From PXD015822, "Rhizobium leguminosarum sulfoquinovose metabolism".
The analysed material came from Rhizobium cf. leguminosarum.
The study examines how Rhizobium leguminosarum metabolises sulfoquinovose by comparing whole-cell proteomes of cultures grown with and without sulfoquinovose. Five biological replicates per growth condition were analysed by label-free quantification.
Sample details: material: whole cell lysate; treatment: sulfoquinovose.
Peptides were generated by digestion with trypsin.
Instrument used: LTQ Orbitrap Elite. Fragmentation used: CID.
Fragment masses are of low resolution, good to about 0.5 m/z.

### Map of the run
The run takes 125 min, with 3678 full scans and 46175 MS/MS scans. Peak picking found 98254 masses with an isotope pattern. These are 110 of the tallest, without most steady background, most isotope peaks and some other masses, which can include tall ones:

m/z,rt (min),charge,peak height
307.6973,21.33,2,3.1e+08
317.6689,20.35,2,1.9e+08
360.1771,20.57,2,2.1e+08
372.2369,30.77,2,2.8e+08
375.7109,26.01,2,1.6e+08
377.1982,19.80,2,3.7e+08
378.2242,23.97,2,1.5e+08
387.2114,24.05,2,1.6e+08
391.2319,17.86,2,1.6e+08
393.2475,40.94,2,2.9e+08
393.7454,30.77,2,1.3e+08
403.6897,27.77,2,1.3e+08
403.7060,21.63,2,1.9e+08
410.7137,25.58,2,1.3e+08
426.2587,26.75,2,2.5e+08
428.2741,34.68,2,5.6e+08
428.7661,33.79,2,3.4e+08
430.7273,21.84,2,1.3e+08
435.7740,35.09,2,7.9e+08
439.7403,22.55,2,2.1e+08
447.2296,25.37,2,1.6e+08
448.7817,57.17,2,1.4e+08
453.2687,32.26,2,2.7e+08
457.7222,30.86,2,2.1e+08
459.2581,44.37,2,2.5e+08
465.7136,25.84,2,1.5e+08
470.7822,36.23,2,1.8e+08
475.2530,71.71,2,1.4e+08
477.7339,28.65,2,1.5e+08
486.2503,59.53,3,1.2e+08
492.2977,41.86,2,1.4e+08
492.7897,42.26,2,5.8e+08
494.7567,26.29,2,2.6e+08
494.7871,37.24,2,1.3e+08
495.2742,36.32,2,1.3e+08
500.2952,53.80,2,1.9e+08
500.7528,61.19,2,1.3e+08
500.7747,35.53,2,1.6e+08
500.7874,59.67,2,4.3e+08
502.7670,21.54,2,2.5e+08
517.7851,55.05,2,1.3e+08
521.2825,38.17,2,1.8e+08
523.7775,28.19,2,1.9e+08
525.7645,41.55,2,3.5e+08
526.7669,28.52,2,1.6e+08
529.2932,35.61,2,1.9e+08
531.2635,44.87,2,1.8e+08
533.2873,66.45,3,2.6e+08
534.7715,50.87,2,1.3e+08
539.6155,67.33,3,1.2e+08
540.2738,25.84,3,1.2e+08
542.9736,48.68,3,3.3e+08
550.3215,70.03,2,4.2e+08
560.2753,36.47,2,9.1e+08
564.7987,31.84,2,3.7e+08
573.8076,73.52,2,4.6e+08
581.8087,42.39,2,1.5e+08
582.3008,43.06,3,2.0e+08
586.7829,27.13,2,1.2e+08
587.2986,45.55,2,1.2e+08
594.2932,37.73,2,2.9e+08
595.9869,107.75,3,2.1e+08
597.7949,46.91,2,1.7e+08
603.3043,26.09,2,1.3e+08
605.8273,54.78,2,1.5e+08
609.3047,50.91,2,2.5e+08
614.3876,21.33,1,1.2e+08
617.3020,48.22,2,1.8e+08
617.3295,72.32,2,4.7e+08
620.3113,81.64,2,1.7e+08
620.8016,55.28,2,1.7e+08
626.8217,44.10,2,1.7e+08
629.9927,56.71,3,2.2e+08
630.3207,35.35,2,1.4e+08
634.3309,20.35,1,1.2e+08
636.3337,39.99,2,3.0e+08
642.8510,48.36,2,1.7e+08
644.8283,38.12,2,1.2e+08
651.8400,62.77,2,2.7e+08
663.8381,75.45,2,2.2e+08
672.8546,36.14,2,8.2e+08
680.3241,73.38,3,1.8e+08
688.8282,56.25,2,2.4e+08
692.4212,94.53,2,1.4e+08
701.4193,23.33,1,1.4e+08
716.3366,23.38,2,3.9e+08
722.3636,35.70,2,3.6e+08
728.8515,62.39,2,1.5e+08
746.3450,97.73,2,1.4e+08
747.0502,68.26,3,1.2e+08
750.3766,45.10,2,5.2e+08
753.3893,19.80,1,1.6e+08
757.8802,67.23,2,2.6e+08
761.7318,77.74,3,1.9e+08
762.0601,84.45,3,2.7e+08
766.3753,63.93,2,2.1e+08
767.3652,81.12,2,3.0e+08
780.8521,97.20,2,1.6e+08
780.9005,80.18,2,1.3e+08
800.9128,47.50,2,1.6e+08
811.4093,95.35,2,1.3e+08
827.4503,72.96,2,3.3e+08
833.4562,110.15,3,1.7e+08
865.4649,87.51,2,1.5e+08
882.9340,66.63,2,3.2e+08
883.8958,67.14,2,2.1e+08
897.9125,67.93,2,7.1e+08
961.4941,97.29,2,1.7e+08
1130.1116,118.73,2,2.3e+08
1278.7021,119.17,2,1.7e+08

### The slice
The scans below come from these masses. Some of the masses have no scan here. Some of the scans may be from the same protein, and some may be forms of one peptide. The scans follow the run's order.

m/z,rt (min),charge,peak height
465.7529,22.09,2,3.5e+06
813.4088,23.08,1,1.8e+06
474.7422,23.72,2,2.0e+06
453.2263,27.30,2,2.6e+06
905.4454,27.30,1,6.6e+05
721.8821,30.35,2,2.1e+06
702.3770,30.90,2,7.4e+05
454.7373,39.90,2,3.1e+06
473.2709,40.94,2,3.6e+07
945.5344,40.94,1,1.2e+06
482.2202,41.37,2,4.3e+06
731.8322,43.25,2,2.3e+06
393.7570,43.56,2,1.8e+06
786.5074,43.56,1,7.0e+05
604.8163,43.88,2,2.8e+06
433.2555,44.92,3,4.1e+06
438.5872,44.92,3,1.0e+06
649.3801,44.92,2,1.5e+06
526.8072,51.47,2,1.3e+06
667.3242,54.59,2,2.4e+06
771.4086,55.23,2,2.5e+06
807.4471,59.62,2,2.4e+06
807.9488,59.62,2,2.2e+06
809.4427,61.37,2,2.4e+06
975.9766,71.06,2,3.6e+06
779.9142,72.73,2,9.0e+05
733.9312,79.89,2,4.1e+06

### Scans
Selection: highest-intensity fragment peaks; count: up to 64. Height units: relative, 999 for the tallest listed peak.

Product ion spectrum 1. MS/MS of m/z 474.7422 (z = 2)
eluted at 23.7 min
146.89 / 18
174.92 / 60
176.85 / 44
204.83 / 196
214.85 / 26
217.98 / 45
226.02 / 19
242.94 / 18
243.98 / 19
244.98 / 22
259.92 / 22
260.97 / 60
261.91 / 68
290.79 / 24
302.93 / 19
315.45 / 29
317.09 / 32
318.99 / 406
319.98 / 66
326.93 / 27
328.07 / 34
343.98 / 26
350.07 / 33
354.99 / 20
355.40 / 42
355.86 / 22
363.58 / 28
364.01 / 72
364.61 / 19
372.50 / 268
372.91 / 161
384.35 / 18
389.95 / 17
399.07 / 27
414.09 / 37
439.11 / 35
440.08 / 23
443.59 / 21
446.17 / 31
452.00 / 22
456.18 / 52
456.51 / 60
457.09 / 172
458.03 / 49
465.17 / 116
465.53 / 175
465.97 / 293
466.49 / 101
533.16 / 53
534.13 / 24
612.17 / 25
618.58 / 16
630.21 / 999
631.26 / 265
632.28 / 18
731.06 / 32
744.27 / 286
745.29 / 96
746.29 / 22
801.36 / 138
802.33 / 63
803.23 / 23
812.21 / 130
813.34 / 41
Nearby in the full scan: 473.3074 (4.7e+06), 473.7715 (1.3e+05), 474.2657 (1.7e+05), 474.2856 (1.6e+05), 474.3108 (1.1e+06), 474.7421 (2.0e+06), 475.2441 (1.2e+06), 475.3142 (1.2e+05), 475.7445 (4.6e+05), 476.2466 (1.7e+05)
Peak labels:
b2	204.83
y2	217.98
y3	317.09
b3	318.99
y7^2+	372.50
b4-NH3	399.07
y4	446.17
prec-H2O^2+	465.53
y5	533.16
y5 iso1	534.13
y6-H2O	612.17
y6	630.21
y6 iso1	631.26
y7	744.27
y7 iso1	745.29
y8	801.36
Interpretation: FGNPSEVAK - 99%

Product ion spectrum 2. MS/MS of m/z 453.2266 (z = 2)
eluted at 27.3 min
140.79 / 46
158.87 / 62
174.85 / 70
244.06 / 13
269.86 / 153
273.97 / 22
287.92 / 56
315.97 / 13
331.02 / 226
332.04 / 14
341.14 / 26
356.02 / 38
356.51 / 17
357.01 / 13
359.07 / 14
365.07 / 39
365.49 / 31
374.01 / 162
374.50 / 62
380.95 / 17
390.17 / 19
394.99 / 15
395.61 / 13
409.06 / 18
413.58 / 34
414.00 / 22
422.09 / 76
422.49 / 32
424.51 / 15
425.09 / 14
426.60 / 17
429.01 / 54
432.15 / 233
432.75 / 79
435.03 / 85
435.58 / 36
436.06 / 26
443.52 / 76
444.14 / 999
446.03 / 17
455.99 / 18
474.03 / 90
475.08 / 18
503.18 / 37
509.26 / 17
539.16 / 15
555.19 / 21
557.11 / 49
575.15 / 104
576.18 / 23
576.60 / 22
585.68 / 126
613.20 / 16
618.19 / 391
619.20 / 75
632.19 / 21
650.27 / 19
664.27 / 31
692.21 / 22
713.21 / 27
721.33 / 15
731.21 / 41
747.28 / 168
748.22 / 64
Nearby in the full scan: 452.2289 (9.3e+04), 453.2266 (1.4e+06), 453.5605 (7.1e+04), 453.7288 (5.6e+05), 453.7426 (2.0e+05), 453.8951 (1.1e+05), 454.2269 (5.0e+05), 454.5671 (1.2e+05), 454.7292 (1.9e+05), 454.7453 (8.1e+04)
Peak labels:
y1	174.85
b3-H2O	269.86
y2	273.97
b3	287.92
y3	331.02
y6^2+	374.01
y4	432.15
prec-H2O^2+	444.14
b4	474.03
b4 iso1	475.08
b5-H2O	557.11
b5	575.15
b5 iso1	576.18
y5	618.19
y5 iso1	619.20
b6	632.19
b7-H2O	713.21
b7	731.21
y6	747.28
y6 iso1	748.22
Interpretation: GTEWTGVR - 99%

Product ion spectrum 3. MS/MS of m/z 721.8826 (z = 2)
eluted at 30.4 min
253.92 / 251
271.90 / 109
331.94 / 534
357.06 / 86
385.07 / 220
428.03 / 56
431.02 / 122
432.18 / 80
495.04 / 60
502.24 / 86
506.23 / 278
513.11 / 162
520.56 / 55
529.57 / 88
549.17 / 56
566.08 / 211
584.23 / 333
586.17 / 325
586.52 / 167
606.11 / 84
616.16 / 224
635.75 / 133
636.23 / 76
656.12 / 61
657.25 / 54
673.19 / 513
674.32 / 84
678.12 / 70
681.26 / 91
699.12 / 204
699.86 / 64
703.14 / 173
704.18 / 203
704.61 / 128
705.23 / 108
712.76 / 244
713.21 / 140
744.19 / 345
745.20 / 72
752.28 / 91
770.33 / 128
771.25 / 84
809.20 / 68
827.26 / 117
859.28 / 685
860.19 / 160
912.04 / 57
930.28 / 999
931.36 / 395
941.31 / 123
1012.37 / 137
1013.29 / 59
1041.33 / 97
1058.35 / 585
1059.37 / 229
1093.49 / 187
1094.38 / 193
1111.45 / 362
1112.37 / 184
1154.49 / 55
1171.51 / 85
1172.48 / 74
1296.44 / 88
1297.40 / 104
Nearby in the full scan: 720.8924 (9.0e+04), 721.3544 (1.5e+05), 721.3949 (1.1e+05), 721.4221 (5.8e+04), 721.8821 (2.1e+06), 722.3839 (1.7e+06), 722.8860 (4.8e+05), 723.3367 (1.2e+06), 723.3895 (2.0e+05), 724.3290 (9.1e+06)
Peak labels:
b3-H2O	253.92
b3	271.90
y3	331.94
a4	357.06
b4	385.07
y4	431.02
b5-H2O	495.04
y5	502.24
b5	513.11
y11-H2O^2+	520.56
y11^2+	529.57
b6-H2O	566.08
b6	584.23
y12^2+	586.17
y6	616.16
y13^2+	635.75
y7-NH3	656.12
y7	673.19
y7 iso1	674.32
b7-H2O	681.26
b7	699.12
prec-H2O^2+	712.76
y8	744.19
y8 iso1	745.20
b8-H2O	752.28
b8	770.33
b9-H2O	809.20
b9	827.26
y9	859.28
y9 iso1	860.19
y10	930.28
y10 iso1	931.36
b10	941.31
b11	1012.37
b11 iso1	1013.29
y11-NH3	1041.33
y11	1058.35
y11 iso1	1059.37
b12-H2O	1093.49
b12-NH3	1094.38
b12	1111.45
b12 iso1	1112.37
y12-NH3	1154.49
y12	1171.51
y12 iso1	1172.48
b14	1296.44
Interpretation: ATVIQADAGNAVGQK - 99%

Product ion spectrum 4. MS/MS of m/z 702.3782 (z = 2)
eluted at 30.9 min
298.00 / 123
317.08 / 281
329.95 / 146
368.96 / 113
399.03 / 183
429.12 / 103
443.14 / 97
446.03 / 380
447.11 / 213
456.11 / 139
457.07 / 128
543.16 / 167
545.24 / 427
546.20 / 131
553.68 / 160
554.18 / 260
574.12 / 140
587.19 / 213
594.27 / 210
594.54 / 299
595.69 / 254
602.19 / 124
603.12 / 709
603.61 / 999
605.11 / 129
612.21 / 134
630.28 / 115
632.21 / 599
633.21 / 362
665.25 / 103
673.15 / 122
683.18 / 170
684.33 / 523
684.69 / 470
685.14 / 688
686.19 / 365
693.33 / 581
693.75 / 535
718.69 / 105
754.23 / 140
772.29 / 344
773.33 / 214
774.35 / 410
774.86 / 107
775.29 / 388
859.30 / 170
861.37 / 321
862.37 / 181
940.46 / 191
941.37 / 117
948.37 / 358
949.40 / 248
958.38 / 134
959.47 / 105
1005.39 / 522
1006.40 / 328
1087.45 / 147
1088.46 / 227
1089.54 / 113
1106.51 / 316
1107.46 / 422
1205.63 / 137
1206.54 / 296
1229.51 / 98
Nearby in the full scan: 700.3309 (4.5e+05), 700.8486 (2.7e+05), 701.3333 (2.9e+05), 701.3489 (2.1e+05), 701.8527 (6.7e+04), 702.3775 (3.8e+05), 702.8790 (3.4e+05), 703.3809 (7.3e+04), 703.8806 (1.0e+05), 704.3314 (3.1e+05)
Peak labels:
b3	298.00
y3	317.08
b4	399.03
y4-NH3	429.12
y4	446.03
b5	456.11
b6	543.16
y5	545.24
y5 iso1	546.20
y12^2+	553.68
y13^2+	603.12
b7-H2O	612.21
b7	630.28
y6	632.21
b8-H2O	683.18
prec-H2O^2+	693.33
b9-H2O	754.23
b9	772.29
b9 iso1	773.33
y8	774.35
b10	859.30
y9	861.37
y9 iso1	862.37
b11-H2O	940.46
b11-H2O iso1	941.37
y10	948.37
y10 iso1	949.40
b11	958.38
b11 iso1	959.47
y11	1005.39
y11 iso1	1006.40
b12	1087.45
y12-H2O	1088.46
y12-H2O iso1	1089.54
y12	1106.51
y13	1205.63
b14	1229.51
Interpretation: VVVTGSSAASVEAAR - 99%

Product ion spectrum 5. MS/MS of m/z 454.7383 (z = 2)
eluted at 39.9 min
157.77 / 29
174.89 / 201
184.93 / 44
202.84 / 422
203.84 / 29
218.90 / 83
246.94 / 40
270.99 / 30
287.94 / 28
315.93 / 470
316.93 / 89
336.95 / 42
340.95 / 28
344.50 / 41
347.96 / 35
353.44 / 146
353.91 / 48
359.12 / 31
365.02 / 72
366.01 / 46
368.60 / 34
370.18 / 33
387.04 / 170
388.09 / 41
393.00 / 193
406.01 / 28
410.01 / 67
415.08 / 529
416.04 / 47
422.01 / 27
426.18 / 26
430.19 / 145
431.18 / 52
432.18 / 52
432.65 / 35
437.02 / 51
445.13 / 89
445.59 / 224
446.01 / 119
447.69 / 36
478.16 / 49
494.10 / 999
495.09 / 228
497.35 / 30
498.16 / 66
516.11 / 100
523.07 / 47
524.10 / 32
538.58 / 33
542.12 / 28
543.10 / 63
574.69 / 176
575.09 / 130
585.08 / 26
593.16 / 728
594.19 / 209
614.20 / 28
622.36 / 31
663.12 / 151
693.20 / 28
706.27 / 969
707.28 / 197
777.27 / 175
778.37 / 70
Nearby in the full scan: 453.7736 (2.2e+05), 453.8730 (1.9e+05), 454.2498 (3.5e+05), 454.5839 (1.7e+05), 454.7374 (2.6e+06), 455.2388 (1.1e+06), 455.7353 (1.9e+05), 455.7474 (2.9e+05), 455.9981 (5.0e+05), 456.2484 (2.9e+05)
Peak labels:
a2 or y1	174.89
b2-H2O	184.93
b2	202.84
b3	315.93
y3	393.00
b4	415.08
b4 iso1	416.04
prec-H2O^2+	445.59
y4	494.10
y4 iso1	495.09
b5-H2O	498.16
b5	516.11
y5-H2O or a6	575.09
b6-H2O	585.08
y5	593.16
y5 iso1	594.19
y6	706.27
y6 iso1	707.28
y7	777.27
y7 iso1	778.37
Interpretation: MALVTSMR - 99%

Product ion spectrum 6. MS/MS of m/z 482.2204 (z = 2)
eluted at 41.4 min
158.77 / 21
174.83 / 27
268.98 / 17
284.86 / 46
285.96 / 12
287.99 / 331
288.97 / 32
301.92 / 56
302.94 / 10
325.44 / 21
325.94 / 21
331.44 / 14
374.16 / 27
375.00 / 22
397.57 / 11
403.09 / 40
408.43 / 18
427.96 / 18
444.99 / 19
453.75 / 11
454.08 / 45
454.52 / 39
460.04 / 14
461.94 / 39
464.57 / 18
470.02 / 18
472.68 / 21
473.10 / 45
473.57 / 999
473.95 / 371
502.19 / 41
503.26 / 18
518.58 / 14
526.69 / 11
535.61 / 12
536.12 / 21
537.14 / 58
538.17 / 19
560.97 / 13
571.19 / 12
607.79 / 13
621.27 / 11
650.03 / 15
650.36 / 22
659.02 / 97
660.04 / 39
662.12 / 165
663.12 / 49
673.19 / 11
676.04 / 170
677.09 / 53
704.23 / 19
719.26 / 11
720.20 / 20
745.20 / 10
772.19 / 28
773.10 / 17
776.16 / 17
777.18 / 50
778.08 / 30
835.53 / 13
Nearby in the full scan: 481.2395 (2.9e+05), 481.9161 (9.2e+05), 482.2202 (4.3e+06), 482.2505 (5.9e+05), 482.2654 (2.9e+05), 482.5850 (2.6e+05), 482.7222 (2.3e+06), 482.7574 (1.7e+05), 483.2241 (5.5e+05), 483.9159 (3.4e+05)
Peak labels:
y1	174.83
b2-NH3	284.86
y2	287.99
b2	301.92
y3	403.09
b3	461.94
prec-H2O^2+	473.10
prec-NH3^2+	473.95
y4	502.19
y4 iso1	503.26
b5-NH3	659.02
b5-NH3 iso1	660.04
y5	662.12
y5 iso1	663.12
b5	676.04
b5 iso1	677.09
y6	777.18
y6 iso1	778.08
Interpretation: WDC(+57.02)VDIR - 99%

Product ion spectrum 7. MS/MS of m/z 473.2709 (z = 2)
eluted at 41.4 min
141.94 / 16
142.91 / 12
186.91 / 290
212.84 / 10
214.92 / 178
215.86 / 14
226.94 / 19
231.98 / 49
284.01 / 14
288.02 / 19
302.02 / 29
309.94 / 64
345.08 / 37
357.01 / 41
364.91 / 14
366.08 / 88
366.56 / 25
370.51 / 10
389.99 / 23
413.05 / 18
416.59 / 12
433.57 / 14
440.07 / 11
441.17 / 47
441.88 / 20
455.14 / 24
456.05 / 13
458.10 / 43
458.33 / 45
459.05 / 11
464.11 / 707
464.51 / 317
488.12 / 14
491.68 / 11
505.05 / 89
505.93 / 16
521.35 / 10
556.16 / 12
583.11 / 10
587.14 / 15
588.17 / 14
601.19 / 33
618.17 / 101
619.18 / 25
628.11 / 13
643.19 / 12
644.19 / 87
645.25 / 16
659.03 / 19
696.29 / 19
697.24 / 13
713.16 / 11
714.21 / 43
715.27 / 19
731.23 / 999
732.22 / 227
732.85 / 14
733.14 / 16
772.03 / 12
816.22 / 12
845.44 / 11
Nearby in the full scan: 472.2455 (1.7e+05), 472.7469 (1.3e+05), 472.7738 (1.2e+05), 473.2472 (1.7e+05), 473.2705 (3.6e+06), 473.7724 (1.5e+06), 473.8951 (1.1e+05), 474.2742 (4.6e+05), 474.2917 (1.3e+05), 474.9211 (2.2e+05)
Peak labels:
a2	186.91
b2 or y2-NH3	214.92
y2	231.98
b3	302.02
y3	345.08
y7-H2O^2+	357.01
y7^2+	366.08
y4-NH3	441.17
y4	458.10
prec-H2O^2+	464.11
b6	601.19
y6	644.19
y6 iso1	645.25
y7	731.23
y7 iso1	732.22
Interpretation: TLSGELIGR - 99%

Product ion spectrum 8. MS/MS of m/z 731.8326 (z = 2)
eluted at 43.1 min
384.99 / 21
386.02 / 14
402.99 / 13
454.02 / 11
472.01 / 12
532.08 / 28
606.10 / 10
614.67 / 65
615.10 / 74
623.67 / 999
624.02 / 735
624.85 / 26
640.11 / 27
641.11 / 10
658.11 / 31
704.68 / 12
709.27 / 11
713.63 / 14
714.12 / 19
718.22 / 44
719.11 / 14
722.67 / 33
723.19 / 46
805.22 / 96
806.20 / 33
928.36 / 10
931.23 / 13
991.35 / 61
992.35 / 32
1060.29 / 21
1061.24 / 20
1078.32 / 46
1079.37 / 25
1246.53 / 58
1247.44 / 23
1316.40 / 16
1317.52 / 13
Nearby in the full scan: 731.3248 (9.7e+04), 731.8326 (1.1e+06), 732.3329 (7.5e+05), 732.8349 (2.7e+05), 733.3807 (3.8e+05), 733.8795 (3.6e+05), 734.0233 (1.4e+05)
Peak labels:
b4	384.99
b5-H2O	454.02
b5	472.01
y4	532.08
y10-H2O^2+	614.67
y10^2+	623.67
b6-H2O	640.11
b6	658.11
y5	718.22
y5 iso1	719.11
prec-H2O^2+	722.67
y6	805.22
y6 iso1	806.20
b8	931.23
y7	991.35
y7 iso1	992.35
y8	1078.32
y8 iso1	1079.37
y10	1246.53
y10 iso1	1247.44
b11	1316.40
b11 iso1	1317.52
Interpretation: SEPASWSWEQQK - 99%

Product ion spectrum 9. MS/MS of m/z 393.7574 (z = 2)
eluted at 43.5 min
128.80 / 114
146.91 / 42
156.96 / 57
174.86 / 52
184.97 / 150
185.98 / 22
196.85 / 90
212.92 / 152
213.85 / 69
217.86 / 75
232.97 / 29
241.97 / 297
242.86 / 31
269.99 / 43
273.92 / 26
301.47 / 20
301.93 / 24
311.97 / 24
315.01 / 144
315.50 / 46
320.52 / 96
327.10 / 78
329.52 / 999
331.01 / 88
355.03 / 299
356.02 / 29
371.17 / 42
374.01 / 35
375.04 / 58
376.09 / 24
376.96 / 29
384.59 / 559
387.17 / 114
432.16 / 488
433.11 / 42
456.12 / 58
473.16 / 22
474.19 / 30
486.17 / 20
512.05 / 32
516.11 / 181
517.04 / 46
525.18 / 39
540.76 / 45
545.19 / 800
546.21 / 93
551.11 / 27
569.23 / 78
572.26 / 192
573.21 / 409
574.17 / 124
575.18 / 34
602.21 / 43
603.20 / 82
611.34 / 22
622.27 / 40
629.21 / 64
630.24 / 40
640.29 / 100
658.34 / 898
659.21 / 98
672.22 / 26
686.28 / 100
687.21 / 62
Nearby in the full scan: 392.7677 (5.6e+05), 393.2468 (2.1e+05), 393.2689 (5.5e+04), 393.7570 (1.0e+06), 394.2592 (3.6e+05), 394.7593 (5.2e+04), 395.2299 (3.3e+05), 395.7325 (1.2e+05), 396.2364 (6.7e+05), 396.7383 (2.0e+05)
Peak labels:
y1	146.91
b3	241.97
a4	327.10
y6^2+	329.52
y3	331.01
b4	355.03
b4 iso1	356.02
prec-H2O^2+	384.59
y4	432.16
y4 iso1	433.11
b5	456.12
y5	545.19
y5 iso1	546.21
b6-H2O	551.11
b6	569.23
b7-H2O	622.27
b7	640.29
y6	658.34
y6 iso1	659.21
Interpretation: GALLTLAK - 99%

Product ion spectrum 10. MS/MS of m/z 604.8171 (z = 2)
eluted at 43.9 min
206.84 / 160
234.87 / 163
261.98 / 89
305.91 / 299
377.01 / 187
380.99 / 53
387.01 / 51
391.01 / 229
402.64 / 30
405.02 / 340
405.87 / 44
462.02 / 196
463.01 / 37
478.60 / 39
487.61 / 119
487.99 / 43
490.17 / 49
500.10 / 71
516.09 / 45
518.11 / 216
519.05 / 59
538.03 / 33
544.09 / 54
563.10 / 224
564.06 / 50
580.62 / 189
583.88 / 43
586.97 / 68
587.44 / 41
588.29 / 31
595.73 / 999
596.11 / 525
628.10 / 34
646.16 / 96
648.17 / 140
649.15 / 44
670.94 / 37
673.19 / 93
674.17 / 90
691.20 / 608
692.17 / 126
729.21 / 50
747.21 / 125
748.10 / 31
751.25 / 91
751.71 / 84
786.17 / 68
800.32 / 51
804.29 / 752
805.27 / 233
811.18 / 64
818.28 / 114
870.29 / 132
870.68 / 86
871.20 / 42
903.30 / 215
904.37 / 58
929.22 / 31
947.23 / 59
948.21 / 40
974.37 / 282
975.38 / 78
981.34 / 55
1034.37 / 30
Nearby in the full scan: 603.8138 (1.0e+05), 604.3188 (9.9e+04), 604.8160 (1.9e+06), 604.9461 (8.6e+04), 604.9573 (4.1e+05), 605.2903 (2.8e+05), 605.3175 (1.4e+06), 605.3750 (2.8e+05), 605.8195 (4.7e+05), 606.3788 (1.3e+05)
Peak labels:
a2	206.84
b2	234.87
y2	261.98
b3	305.91
a4	377.01
b4-H2O	387.01
y3	391.01
y7^2+	402.64
b4	405.02
b4 iso1	405.87
y4	462.02
y4 iso1	463.01
y9^2+	487.61
a5	490.17
b5-H2O	500.10
b5	518.11
b5 iso1	519.05
y5	563.10
y5 iso1	564.06
prec-H2O^2+	595.73
b6-H2O	628.10
b6	646.16
y6-H2O	673.19
y6	691.20
y6 iso1	692.17
b7-H2O	729.21
b7	747.21
b7 iso1	748.10
y7-H2O	786.17
b8-H2O	800.32
y7	804.29
y7 iso1	805.27
b8	818.28
y8	903.30
y8 iso1	904.37
b9-H2O	929.22
b9	947.23
b9 iso1	948.21
y9	974.37
y9 iso1	975.38
b10	1034.37
Interpretation: SFAVIQTAESR - 99%

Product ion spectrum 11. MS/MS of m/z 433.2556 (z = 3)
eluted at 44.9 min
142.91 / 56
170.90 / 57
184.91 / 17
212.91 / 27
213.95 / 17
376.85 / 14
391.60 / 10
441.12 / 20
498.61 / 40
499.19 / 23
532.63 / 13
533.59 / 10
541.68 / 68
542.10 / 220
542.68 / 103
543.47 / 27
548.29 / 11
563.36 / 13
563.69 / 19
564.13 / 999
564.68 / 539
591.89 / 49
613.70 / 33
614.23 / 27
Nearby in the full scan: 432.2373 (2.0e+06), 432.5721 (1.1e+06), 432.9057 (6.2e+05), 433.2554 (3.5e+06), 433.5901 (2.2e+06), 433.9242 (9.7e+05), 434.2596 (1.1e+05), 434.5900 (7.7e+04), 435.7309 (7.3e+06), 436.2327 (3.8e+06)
Peak labels:
y10^2+	564.13
y11^2+	614.23
Interpretation: AVMDVPKPVTLK - 90%

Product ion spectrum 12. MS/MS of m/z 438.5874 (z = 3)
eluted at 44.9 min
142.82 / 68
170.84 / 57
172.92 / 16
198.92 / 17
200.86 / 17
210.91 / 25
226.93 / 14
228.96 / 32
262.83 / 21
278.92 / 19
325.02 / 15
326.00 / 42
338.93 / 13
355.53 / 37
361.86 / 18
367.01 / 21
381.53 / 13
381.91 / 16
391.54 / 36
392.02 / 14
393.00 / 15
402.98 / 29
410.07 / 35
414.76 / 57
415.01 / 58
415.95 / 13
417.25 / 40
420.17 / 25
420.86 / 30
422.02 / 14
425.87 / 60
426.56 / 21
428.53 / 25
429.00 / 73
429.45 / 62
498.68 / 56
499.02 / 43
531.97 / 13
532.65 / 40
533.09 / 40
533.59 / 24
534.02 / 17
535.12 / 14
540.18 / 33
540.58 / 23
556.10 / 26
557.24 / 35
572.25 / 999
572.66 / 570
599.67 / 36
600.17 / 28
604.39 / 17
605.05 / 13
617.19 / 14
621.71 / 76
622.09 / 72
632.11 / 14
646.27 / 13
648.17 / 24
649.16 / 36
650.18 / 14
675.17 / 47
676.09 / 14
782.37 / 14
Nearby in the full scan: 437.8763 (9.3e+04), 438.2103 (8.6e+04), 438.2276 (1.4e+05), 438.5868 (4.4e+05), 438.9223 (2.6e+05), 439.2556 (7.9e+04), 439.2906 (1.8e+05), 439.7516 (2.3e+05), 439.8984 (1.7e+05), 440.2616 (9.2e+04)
Peak labels:
y9^2+	498.68
y5	557.24
y10^2+	572.25
Interpretation: AVM(+15.99)DVPKPVTLK - 80%

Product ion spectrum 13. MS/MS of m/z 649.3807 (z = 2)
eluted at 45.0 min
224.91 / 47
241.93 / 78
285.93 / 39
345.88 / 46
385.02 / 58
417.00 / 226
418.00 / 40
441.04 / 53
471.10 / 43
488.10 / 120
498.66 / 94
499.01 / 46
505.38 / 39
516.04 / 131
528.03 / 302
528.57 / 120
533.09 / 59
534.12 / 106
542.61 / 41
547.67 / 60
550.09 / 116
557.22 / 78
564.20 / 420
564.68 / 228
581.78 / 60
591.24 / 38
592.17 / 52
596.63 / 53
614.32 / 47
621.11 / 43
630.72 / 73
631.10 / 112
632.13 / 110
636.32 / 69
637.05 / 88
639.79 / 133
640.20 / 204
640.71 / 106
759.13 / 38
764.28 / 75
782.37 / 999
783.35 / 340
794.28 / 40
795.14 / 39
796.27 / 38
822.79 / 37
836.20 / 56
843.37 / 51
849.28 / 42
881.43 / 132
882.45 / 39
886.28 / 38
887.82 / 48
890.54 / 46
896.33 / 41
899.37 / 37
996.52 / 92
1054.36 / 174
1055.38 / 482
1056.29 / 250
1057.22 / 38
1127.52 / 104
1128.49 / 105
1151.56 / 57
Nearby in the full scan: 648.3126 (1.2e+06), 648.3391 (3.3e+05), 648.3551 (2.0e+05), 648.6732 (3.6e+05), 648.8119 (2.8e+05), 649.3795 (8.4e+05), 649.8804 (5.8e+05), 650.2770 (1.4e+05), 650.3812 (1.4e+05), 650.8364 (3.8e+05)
Peak labels:
b4	417.00
b4 iso1	418.00
a5	488.10
y9^2+	498.66
b5	516.04
y5	557.22
y10^2+	564.20
prec-H2O^2+	640.20
y7-H2O	764.28
y7	782.37
y7 iso1	783.35
y8	881.43
y8 iso1	882.45
y9	996.52
y10	1127.52
b11	1151.56
Interpretation: AVMDVPKPVTLK - 99%

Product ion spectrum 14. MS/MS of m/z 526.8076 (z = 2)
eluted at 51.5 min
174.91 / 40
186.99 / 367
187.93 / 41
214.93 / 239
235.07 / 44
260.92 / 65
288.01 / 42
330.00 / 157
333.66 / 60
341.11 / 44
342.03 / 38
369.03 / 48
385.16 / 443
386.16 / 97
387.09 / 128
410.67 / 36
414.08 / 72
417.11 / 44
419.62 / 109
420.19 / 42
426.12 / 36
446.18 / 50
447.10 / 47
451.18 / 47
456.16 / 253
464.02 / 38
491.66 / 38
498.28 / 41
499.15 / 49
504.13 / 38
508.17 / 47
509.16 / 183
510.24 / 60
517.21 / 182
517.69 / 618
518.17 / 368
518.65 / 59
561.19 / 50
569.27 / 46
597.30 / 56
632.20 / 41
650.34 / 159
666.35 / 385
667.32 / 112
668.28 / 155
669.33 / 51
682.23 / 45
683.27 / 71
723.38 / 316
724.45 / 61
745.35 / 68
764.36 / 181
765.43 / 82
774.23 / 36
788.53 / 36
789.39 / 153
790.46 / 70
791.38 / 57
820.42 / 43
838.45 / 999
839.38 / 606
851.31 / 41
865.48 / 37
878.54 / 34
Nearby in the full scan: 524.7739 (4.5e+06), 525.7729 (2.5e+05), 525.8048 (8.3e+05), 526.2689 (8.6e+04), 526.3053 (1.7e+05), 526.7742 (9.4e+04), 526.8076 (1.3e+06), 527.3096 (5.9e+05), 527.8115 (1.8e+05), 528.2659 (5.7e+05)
Peak labels:
a2	186.99
b2	214.93
b3	330.00
y6^2+	333.66
b4-H2O	369.03
y3	385.16
y3 iso1	386.16
b4	387.09
y8^2+	419.62
y4	456.16
prec-H2O^2+	517.69
b6	597.30
b7-H2O	650.34
y6	666.35
y6 iso1	667.32
b7	668.28
b7 iso1	669.33
y7	723.38
y7 iso1	724.45
y8-H2O	820.42
y8	838.45
y8 iso1	839.38
b9	878.54
Interpretation: TLDGPLAPIR - 99%

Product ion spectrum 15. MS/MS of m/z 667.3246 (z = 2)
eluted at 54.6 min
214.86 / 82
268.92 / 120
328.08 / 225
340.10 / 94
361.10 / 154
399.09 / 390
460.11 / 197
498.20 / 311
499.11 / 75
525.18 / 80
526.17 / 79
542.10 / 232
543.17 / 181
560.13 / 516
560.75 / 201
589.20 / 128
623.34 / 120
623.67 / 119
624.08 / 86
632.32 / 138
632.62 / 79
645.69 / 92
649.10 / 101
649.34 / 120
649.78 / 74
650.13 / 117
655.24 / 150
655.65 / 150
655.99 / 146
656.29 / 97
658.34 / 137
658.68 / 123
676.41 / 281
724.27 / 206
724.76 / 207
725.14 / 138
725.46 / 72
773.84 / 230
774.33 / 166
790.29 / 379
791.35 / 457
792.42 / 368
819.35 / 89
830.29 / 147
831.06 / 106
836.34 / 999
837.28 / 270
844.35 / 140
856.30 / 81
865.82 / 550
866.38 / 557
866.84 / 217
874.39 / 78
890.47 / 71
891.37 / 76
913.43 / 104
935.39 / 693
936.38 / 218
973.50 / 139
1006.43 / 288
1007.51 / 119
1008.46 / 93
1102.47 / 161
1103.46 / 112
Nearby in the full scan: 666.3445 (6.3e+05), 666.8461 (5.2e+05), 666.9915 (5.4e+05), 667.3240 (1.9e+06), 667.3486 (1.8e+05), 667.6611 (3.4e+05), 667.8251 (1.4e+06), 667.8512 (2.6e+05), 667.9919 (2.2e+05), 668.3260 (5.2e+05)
Peak labels:
b3	328.08
y3	361.10
b4	399.09
y4	460.11
b5	498.20
b5 iso1	499.11
y10^2+	560.13
y5	589.20
y6	676.41
y7	836.34
y7 iso1	837.28
b8-H2O	856.30
b8	874.39
y8	935.39
y8 iso1	936.38
b9	973.50
y9	1006.43
y9 iso1	1007.51
b10	1102.47
b10 iso1	1103.46
Interpretation: DVLAVC(+57.02)SEVEGR - 99%

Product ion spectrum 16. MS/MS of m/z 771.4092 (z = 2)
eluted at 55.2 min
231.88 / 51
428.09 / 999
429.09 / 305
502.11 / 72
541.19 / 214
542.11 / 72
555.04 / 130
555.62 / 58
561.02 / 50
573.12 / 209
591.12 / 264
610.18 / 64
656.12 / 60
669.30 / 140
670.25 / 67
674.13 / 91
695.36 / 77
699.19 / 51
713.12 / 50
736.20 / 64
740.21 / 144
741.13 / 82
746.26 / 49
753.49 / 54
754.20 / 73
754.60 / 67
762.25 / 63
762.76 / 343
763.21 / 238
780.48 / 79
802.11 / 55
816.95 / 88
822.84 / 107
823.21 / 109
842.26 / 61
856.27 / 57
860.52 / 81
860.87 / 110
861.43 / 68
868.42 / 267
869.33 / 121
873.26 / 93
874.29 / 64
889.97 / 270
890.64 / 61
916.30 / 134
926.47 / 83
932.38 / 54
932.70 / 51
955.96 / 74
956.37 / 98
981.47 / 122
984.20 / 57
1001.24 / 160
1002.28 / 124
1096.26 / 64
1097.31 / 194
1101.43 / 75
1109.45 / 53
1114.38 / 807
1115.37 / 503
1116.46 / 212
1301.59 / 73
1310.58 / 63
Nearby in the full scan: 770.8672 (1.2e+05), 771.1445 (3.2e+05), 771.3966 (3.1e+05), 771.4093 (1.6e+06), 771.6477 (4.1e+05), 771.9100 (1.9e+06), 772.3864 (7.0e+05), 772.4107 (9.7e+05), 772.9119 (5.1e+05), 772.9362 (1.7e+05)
Peak labels:
y2	231.88
y4	428.09
y4 iso1	429.09
y5	541.19
y5 iso1	542.11
y10^2+	555.04
b5	561.02
b6-H2O	656.12
y6	669.30
b6	674.13
y7	740.21
y7 iso1	741.13
prec-H2O^2+	762.25
prec-NH3^2+	763.21
b7	802.11
b8-NH3	856.27
y8	868.42
y8 iso1	869.33
b8	873.26
b8 iso1	874.29
y9	981.47
b9-NH3	984.20
b9	1001.24
b9 iso1	1002.28
b10-NH3	1097.31
y10	1109.45
b10	1114.38
b10 iso1	1115.37
b12	1310.58
Interpretation: AMTEQIQAQIPVGR - 99%

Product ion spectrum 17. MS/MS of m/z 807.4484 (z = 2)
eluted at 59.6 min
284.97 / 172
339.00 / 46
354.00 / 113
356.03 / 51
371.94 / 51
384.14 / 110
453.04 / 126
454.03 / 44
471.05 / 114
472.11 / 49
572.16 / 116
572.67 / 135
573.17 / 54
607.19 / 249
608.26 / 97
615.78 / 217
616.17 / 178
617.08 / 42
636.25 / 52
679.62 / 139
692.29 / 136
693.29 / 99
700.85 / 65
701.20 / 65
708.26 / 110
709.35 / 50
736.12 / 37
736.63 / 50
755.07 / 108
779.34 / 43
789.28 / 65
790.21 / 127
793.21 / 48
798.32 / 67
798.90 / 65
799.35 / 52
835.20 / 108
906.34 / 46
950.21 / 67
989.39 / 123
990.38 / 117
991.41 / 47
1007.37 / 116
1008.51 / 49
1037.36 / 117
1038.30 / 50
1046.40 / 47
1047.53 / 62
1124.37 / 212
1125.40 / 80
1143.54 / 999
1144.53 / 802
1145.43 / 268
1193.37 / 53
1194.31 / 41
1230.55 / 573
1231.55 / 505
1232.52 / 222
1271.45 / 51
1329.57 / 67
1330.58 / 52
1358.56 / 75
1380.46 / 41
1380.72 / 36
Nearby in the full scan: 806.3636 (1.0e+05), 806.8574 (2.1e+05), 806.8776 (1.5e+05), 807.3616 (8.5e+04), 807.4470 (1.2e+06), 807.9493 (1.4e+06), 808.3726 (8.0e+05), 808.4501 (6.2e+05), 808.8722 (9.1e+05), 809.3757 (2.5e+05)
Peak labels:
b3	284.97
a4	356.03
b4	384.14
b5-H2O	453.04
b5	471.05
b5 iso1	472.11
y11^2+	572.67
y5 or b7-H2O	607.19
y12^2+	615.78
y14^2+	700.85
y6	708.26
y6 iso1	709.35
y7	779.34
prec-H2O^2+	798.32
b9	835.20
b10	906.34
y9	989.39
b11	1007.37
b11 iso1	1008.51
y10	1046.40
y11	1143.54
y11 iso1	1144.53
y12	1230.55
y12 iso1	1231.55
y13	1329.57
y13 iso1	1330.58
b14	1380.72
Interpretation: VNAVSPGPIATPLYSK - 99%

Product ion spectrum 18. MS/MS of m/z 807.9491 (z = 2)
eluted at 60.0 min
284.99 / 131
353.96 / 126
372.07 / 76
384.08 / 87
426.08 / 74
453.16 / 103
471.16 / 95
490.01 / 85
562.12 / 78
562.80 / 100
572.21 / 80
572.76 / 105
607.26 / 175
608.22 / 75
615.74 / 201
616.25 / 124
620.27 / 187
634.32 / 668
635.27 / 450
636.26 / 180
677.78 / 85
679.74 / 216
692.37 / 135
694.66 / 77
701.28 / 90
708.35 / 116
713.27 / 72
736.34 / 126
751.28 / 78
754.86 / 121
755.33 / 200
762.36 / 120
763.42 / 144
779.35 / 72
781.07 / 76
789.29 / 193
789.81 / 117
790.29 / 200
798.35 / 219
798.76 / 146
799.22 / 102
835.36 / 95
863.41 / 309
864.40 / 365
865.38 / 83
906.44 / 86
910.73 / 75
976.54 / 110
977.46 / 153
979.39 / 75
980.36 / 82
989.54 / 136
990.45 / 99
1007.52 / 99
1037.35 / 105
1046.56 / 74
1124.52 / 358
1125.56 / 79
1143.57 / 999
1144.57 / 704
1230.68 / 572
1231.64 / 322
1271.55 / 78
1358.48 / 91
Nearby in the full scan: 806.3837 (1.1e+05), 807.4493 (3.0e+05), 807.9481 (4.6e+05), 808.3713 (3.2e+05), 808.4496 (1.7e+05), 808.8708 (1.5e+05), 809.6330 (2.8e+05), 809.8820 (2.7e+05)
Peak labels:
b3	284.99
b4	384.08
b5-H2O	453.16
b5	471.16
y11^2+	572.21
y5 or b7-H2O	607.26
y12^2+	615.74
y6	708.35
y7-NH3	762.36
y7	779.35
prec-H2O^2+	798.35
b9	835.36
b10	906.44
y9	989.54
b11	1007.52
y10	1046.56
y11	1143.57
y11 iso1	1144.57
y12	1230.68
y12 iso1	1231.64
Interpretation: VNAVSPGPIATPLYSK selected as M+1 - 99%

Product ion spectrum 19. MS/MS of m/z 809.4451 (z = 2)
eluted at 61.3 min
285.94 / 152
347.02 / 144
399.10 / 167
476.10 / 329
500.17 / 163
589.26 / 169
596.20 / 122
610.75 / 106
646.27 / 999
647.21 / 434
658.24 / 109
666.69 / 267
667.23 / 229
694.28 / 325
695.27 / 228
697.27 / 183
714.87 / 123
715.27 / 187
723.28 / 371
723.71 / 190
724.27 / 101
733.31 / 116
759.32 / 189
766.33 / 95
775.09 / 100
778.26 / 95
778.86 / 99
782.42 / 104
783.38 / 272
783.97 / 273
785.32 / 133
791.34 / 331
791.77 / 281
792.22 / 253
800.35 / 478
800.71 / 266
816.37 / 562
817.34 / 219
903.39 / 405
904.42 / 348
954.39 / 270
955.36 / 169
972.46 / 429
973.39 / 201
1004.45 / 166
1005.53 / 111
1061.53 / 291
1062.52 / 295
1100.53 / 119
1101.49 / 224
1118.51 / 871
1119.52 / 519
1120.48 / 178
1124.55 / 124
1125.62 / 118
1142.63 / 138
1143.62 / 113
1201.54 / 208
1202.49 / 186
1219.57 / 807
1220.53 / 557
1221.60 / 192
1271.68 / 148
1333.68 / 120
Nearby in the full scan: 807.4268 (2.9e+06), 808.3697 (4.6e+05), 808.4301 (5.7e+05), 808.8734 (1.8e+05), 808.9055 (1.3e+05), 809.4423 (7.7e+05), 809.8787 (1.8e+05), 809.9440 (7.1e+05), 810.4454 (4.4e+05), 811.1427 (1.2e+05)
Peak labels:
y3	347.02
b4	399.10
y4	476.10
b5	500.17
y5	589.26
b7-H2O	596.20
y6	646.27
y6 iso1	647.21
b8-H2O	697.27
b8	715.27
y15^2+	723.28
y7	759.32
prec-H2O^2+	800.35
y8	816.37
y8 iso1	817.34
y9	903.39
b11-H2O	954.39
b11-H2O iso1	955.36
b11	972.46
b11 iso1	973.39
y10	1004.45
y10 iso1	1005.53
y11	1061.53
y12-H2O	1100.53
y12-NH3	1101.49
y12	1118.51
y12 iso1	1119.52
b13-H2O	1124.55
b13	1142.63
b13 iso1	1143.62
y13-H2O	1201.54
y13	1219.57
y13 iso1	1220.53
b14	1271.68
Interpretation: TALITGGTSGIGLETAR - 50% or TALITGGTSGIGIETAR - 50%

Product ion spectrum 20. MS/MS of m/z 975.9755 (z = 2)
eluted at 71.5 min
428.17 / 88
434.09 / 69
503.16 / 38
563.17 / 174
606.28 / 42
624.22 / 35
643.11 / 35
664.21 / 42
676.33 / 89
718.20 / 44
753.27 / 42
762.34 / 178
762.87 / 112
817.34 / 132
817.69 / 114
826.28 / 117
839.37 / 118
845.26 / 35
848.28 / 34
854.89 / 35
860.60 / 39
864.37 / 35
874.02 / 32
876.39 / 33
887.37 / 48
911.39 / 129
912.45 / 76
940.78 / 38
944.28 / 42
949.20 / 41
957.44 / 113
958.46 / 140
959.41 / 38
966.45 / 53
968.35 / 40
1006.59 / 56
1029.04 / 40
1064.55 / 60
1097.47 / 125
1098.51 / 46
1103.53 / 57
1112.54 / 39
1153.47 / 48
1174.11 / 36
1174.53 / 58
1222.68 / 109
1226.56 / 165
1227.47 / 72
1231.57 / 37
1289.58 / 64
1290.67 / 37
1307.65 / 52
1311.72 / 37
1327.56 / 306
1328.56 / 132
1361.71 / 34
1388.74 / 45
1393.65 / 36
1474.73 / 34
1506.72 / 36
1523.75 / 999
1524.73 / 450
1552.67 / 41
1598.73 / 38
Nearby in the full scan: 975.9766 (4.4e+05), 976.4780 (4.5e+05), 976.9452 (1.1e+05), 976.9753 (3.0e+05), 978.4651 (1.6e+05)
Peak labels:
b4	428.17
y3	434.09
y4	563.17
b6-H2O	606.28
b6	624.22
y5	676.33
y12^2+	762.34
y13-H2O^2+	817.34
y13^2+	826.28
y6	839.37
b9-NH3	966.45
y7	968.35
y8	1097.47
y8 iso1	1098.51
b10	1112.54
y9	1226.56
y9 iso1	1227.47
y10	1327.56
y10 iso1	1328.56
b12	1388.74
y12-NH3	1506.72
y12	1523.75
y12 iso1	1524.73
b14-H2O	1598.73
Interpretation: LSVQPVTEEEYLEVC(+57.02)R - 99%

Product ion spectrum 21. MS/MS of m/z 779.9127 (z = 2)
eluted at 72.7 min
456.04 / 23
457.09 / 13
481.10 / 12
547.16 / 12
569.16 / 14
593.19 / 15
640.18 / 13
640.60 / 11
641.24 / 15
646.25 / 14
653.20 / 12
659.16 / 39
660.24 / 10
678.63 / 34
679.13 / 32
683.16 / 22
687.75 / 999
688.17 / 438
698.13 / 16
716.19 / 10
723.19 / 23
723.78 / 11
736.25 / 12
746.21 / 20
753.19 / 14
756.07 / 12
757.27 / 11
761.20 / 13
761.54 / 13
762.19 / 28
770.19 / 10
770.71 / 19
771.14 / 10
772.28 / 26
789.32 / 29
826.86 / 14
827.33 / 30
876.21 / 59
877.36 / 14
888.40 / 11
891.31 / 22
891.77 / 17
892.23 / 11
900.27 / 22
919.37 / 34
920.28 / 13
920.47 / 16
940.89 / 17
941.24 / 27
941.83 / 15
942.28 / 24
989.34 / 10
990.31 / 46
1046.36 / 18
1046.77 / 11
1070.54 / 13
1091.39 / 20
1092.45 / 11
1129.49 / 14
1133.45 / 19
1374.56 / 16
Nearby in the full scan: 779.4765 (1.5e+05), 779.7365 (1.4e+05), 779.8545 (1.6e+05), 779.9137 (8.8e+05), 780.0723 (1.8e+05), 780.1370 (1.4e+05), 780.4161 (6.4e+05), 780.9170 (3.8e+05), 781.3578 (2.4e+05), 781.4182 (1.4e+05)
Peak labels:
y6	659.16
y6 iso1	660.24
y13^2+	687.75
y14^2+	723.19
y7	772.28
b9	900.27
y8	919.37
y8 iso1	920.28
y9	990.31
y10	1091.39
y10 iso1	1092.45
Interpretation: LAPGETAFINDIAAR - 99%

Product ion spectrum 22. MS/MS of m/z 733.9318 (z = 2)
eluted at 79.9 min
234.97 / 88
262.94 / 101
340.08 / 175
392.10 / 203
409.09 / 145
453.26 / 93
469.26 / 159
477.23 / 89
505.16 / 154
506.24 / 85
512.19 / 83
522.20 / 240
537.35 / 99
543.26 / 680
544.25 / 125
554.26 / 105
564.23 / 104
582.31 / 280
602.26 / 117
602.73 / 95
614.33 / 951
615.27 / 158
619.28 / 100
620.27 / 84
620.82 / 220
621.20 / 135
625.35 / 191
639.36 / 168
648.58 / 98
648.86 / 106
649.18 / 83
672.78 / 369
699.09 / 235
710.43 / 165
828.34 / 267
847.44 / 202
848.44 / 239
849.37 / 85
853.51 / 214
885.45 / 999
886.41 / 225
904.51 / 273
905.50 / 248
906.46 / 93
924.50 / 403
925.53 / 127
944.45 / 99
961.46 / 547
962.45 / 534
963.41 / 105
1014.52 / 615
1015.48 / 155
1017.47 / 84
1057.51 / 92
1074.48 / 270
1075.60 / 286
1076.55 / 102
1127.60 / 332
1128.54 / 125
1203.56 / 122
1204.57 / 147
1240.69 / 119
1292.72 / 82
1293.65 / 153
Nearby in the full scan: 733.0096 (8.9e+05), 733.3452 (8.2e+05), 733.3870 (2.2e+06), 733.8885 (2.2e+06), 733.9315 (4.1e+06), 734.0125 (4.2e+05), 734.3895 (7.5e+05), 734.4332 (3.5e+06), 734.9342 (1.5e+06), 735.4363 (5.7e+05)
Peak labels:
b3	340.08
b4	453.26
y5	543.26
y5 iso1	544.25
a5	554.26
y11^2+ or b5-H2O	564.23
b5	582.31
y6	614.33
y6 iso1	615.27
y12^2+	620.82
b6	639.36
a7	710.43
y8	828.34
b8	853.51
y9	885.45
y9 iso1	886.41
b9	924.50
b9 iso1	925.53
y10	1014.52
y10 iso1	1015.48
y11	1127.60
y11 iso1	1128.54
y12	1240.69
b13	1292.72
Interpretation: LLILEGVDAPTAVR - 99%

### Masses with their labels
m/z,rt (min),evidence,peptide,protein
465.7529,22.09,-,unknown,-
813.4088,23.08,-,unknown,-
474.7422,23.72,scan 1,FGNPSEVAK,Short-chain dehydrogenase (A0A179C011)
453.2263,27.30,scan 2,GTEWTGVR,Ubiquinol-cytochrome C reductase (A0A1B1CCU3)
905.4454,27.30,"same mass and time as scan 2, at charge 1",GTEWTGVR,Ubiquinol-cytochrome C reductase (A0A1B1CCU3)
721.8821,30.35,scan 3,ATVIQADAGNAVGQK,a variant or close relative of Short-chain dehydrogenase (A0A179C011)
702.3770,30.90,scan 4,VVVTGSSAASVEAAR,Short-chain dehydrogenase (A0A179C011)
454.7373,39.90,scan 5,MALVTSMR,Ubiquinol-cytochrome C reductase (A0A1B1CCU3)
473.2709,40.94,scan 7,TLSGELIGR,Short-chain dehydrogenase (A0A179C011)
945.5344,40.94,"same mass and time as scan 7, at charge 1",TLSGELIGR,Short-chain dehydrogenase (A0A179C011)
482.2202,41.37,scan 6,WDC(+57.02)VDIR,Ubiquinol-cytochrome C reductase (A0A1B1CCU3)
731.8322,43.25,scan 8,SEPASWSWEQQK,Ubiquinol-cytochrome C reductase (A0A1B1CCU3)
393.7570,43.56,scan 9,GALLTLAK,Short-chain dehydrogenase (A0A179C011)
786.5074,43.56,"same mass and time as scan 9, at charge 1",GALLTLAK,Short-chain dehydrogenase (A0A179C011)
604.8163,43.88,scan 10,SFAVIQTAESR,Fucose dissimilation pathway protein FucU (A0A179BPA0)
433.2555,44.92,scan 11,AVMDVPKPVTLK,Ubiquinol-cytochrome C reductase (A0A1B1CCU3)
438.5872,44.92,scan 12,AVM(+15.99)DVPKPVTLK (uncertain),"Ubiquinol-cytochrome C reductase (A0A1B1CCU3), if the peptide is right"
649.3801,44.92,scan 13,AVMDVPKPVTLK,Ubiquinol-cytochrome C reductase (A0A1B1CCU3)
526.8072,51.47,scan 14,TLDGPLAPIR,Rrf2 family transcriptional regulator (A0A2K9Z7D8)
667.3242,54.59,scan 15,DVLAVC(+57.02)SEVEGR,a variant or close relative of Fucose dissimilation pathway protein FucU (A0A179BPA0)
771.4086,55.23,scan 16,AMTEQIQAQIPVGR,Short-chain dehydrogenase (A0A179C011)
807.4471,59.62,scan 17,VNAVSPGPIATPLYSK,Short-chain dehydrogenase (A0A179C011)
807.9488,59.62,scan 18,VNAVSPGPIATPLYSK selected as M+1,Short-chain dehydrogenase (A0A179C011)
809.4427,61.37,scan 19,TALITGGTSGIGLETAR (I or L uncertain),Short-chain dehydrogenase (A0A179C011)
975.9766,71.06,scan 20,LSVQPVTEEEYLEVC(+57.02)R,Ubiquinol-cytochrome C reductase (A0A1B1CCU3)
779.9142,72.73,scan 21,LAPGETAFINDIAAR,Rrf2 family transcriptional regulator (A0A2K9Z7D8)
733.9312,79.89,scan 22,LLILEGVDAPTAVR,Fucose dissimilation pathway protein FucU (A0A179BPA0)

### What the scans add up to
- Scans 1, 3, 4, 7, 9, 16, 17, 18 and 19: 8 peptides of Short-chain dehydrogenase (A4U53_10770, A0A179C011, Rhizobium leguminosarum) or of its close relatives.
- Scans 2, 5, 6, 8, 11, 13 and 20: 6 peptides of Ubiquinol-cytochrome C reductase (BA011_18445, A0A1B1CCU3, Rhizobium leguminosarum). These scans cover residues 8-19, 25-32, 82-100 and 111-134 of its 143 residues. Scan 12 may belong here too.
- Scans 10, 15 and 22: 3 peptides of Fucose dissimilation pathway protein FucU (A4U53_25620, A0A179BPA0, Rhizobium leguminosarum) or of its close relatives.
- Scans 14 and 21: 2 peptides of Rrf2 family transcriptional regulator (CUJ84_Chr003833, A0A2K9Z7D8, Rhizobium leguminosarum). These scans cover residues 43-57 and 105-114 of its 178 residues.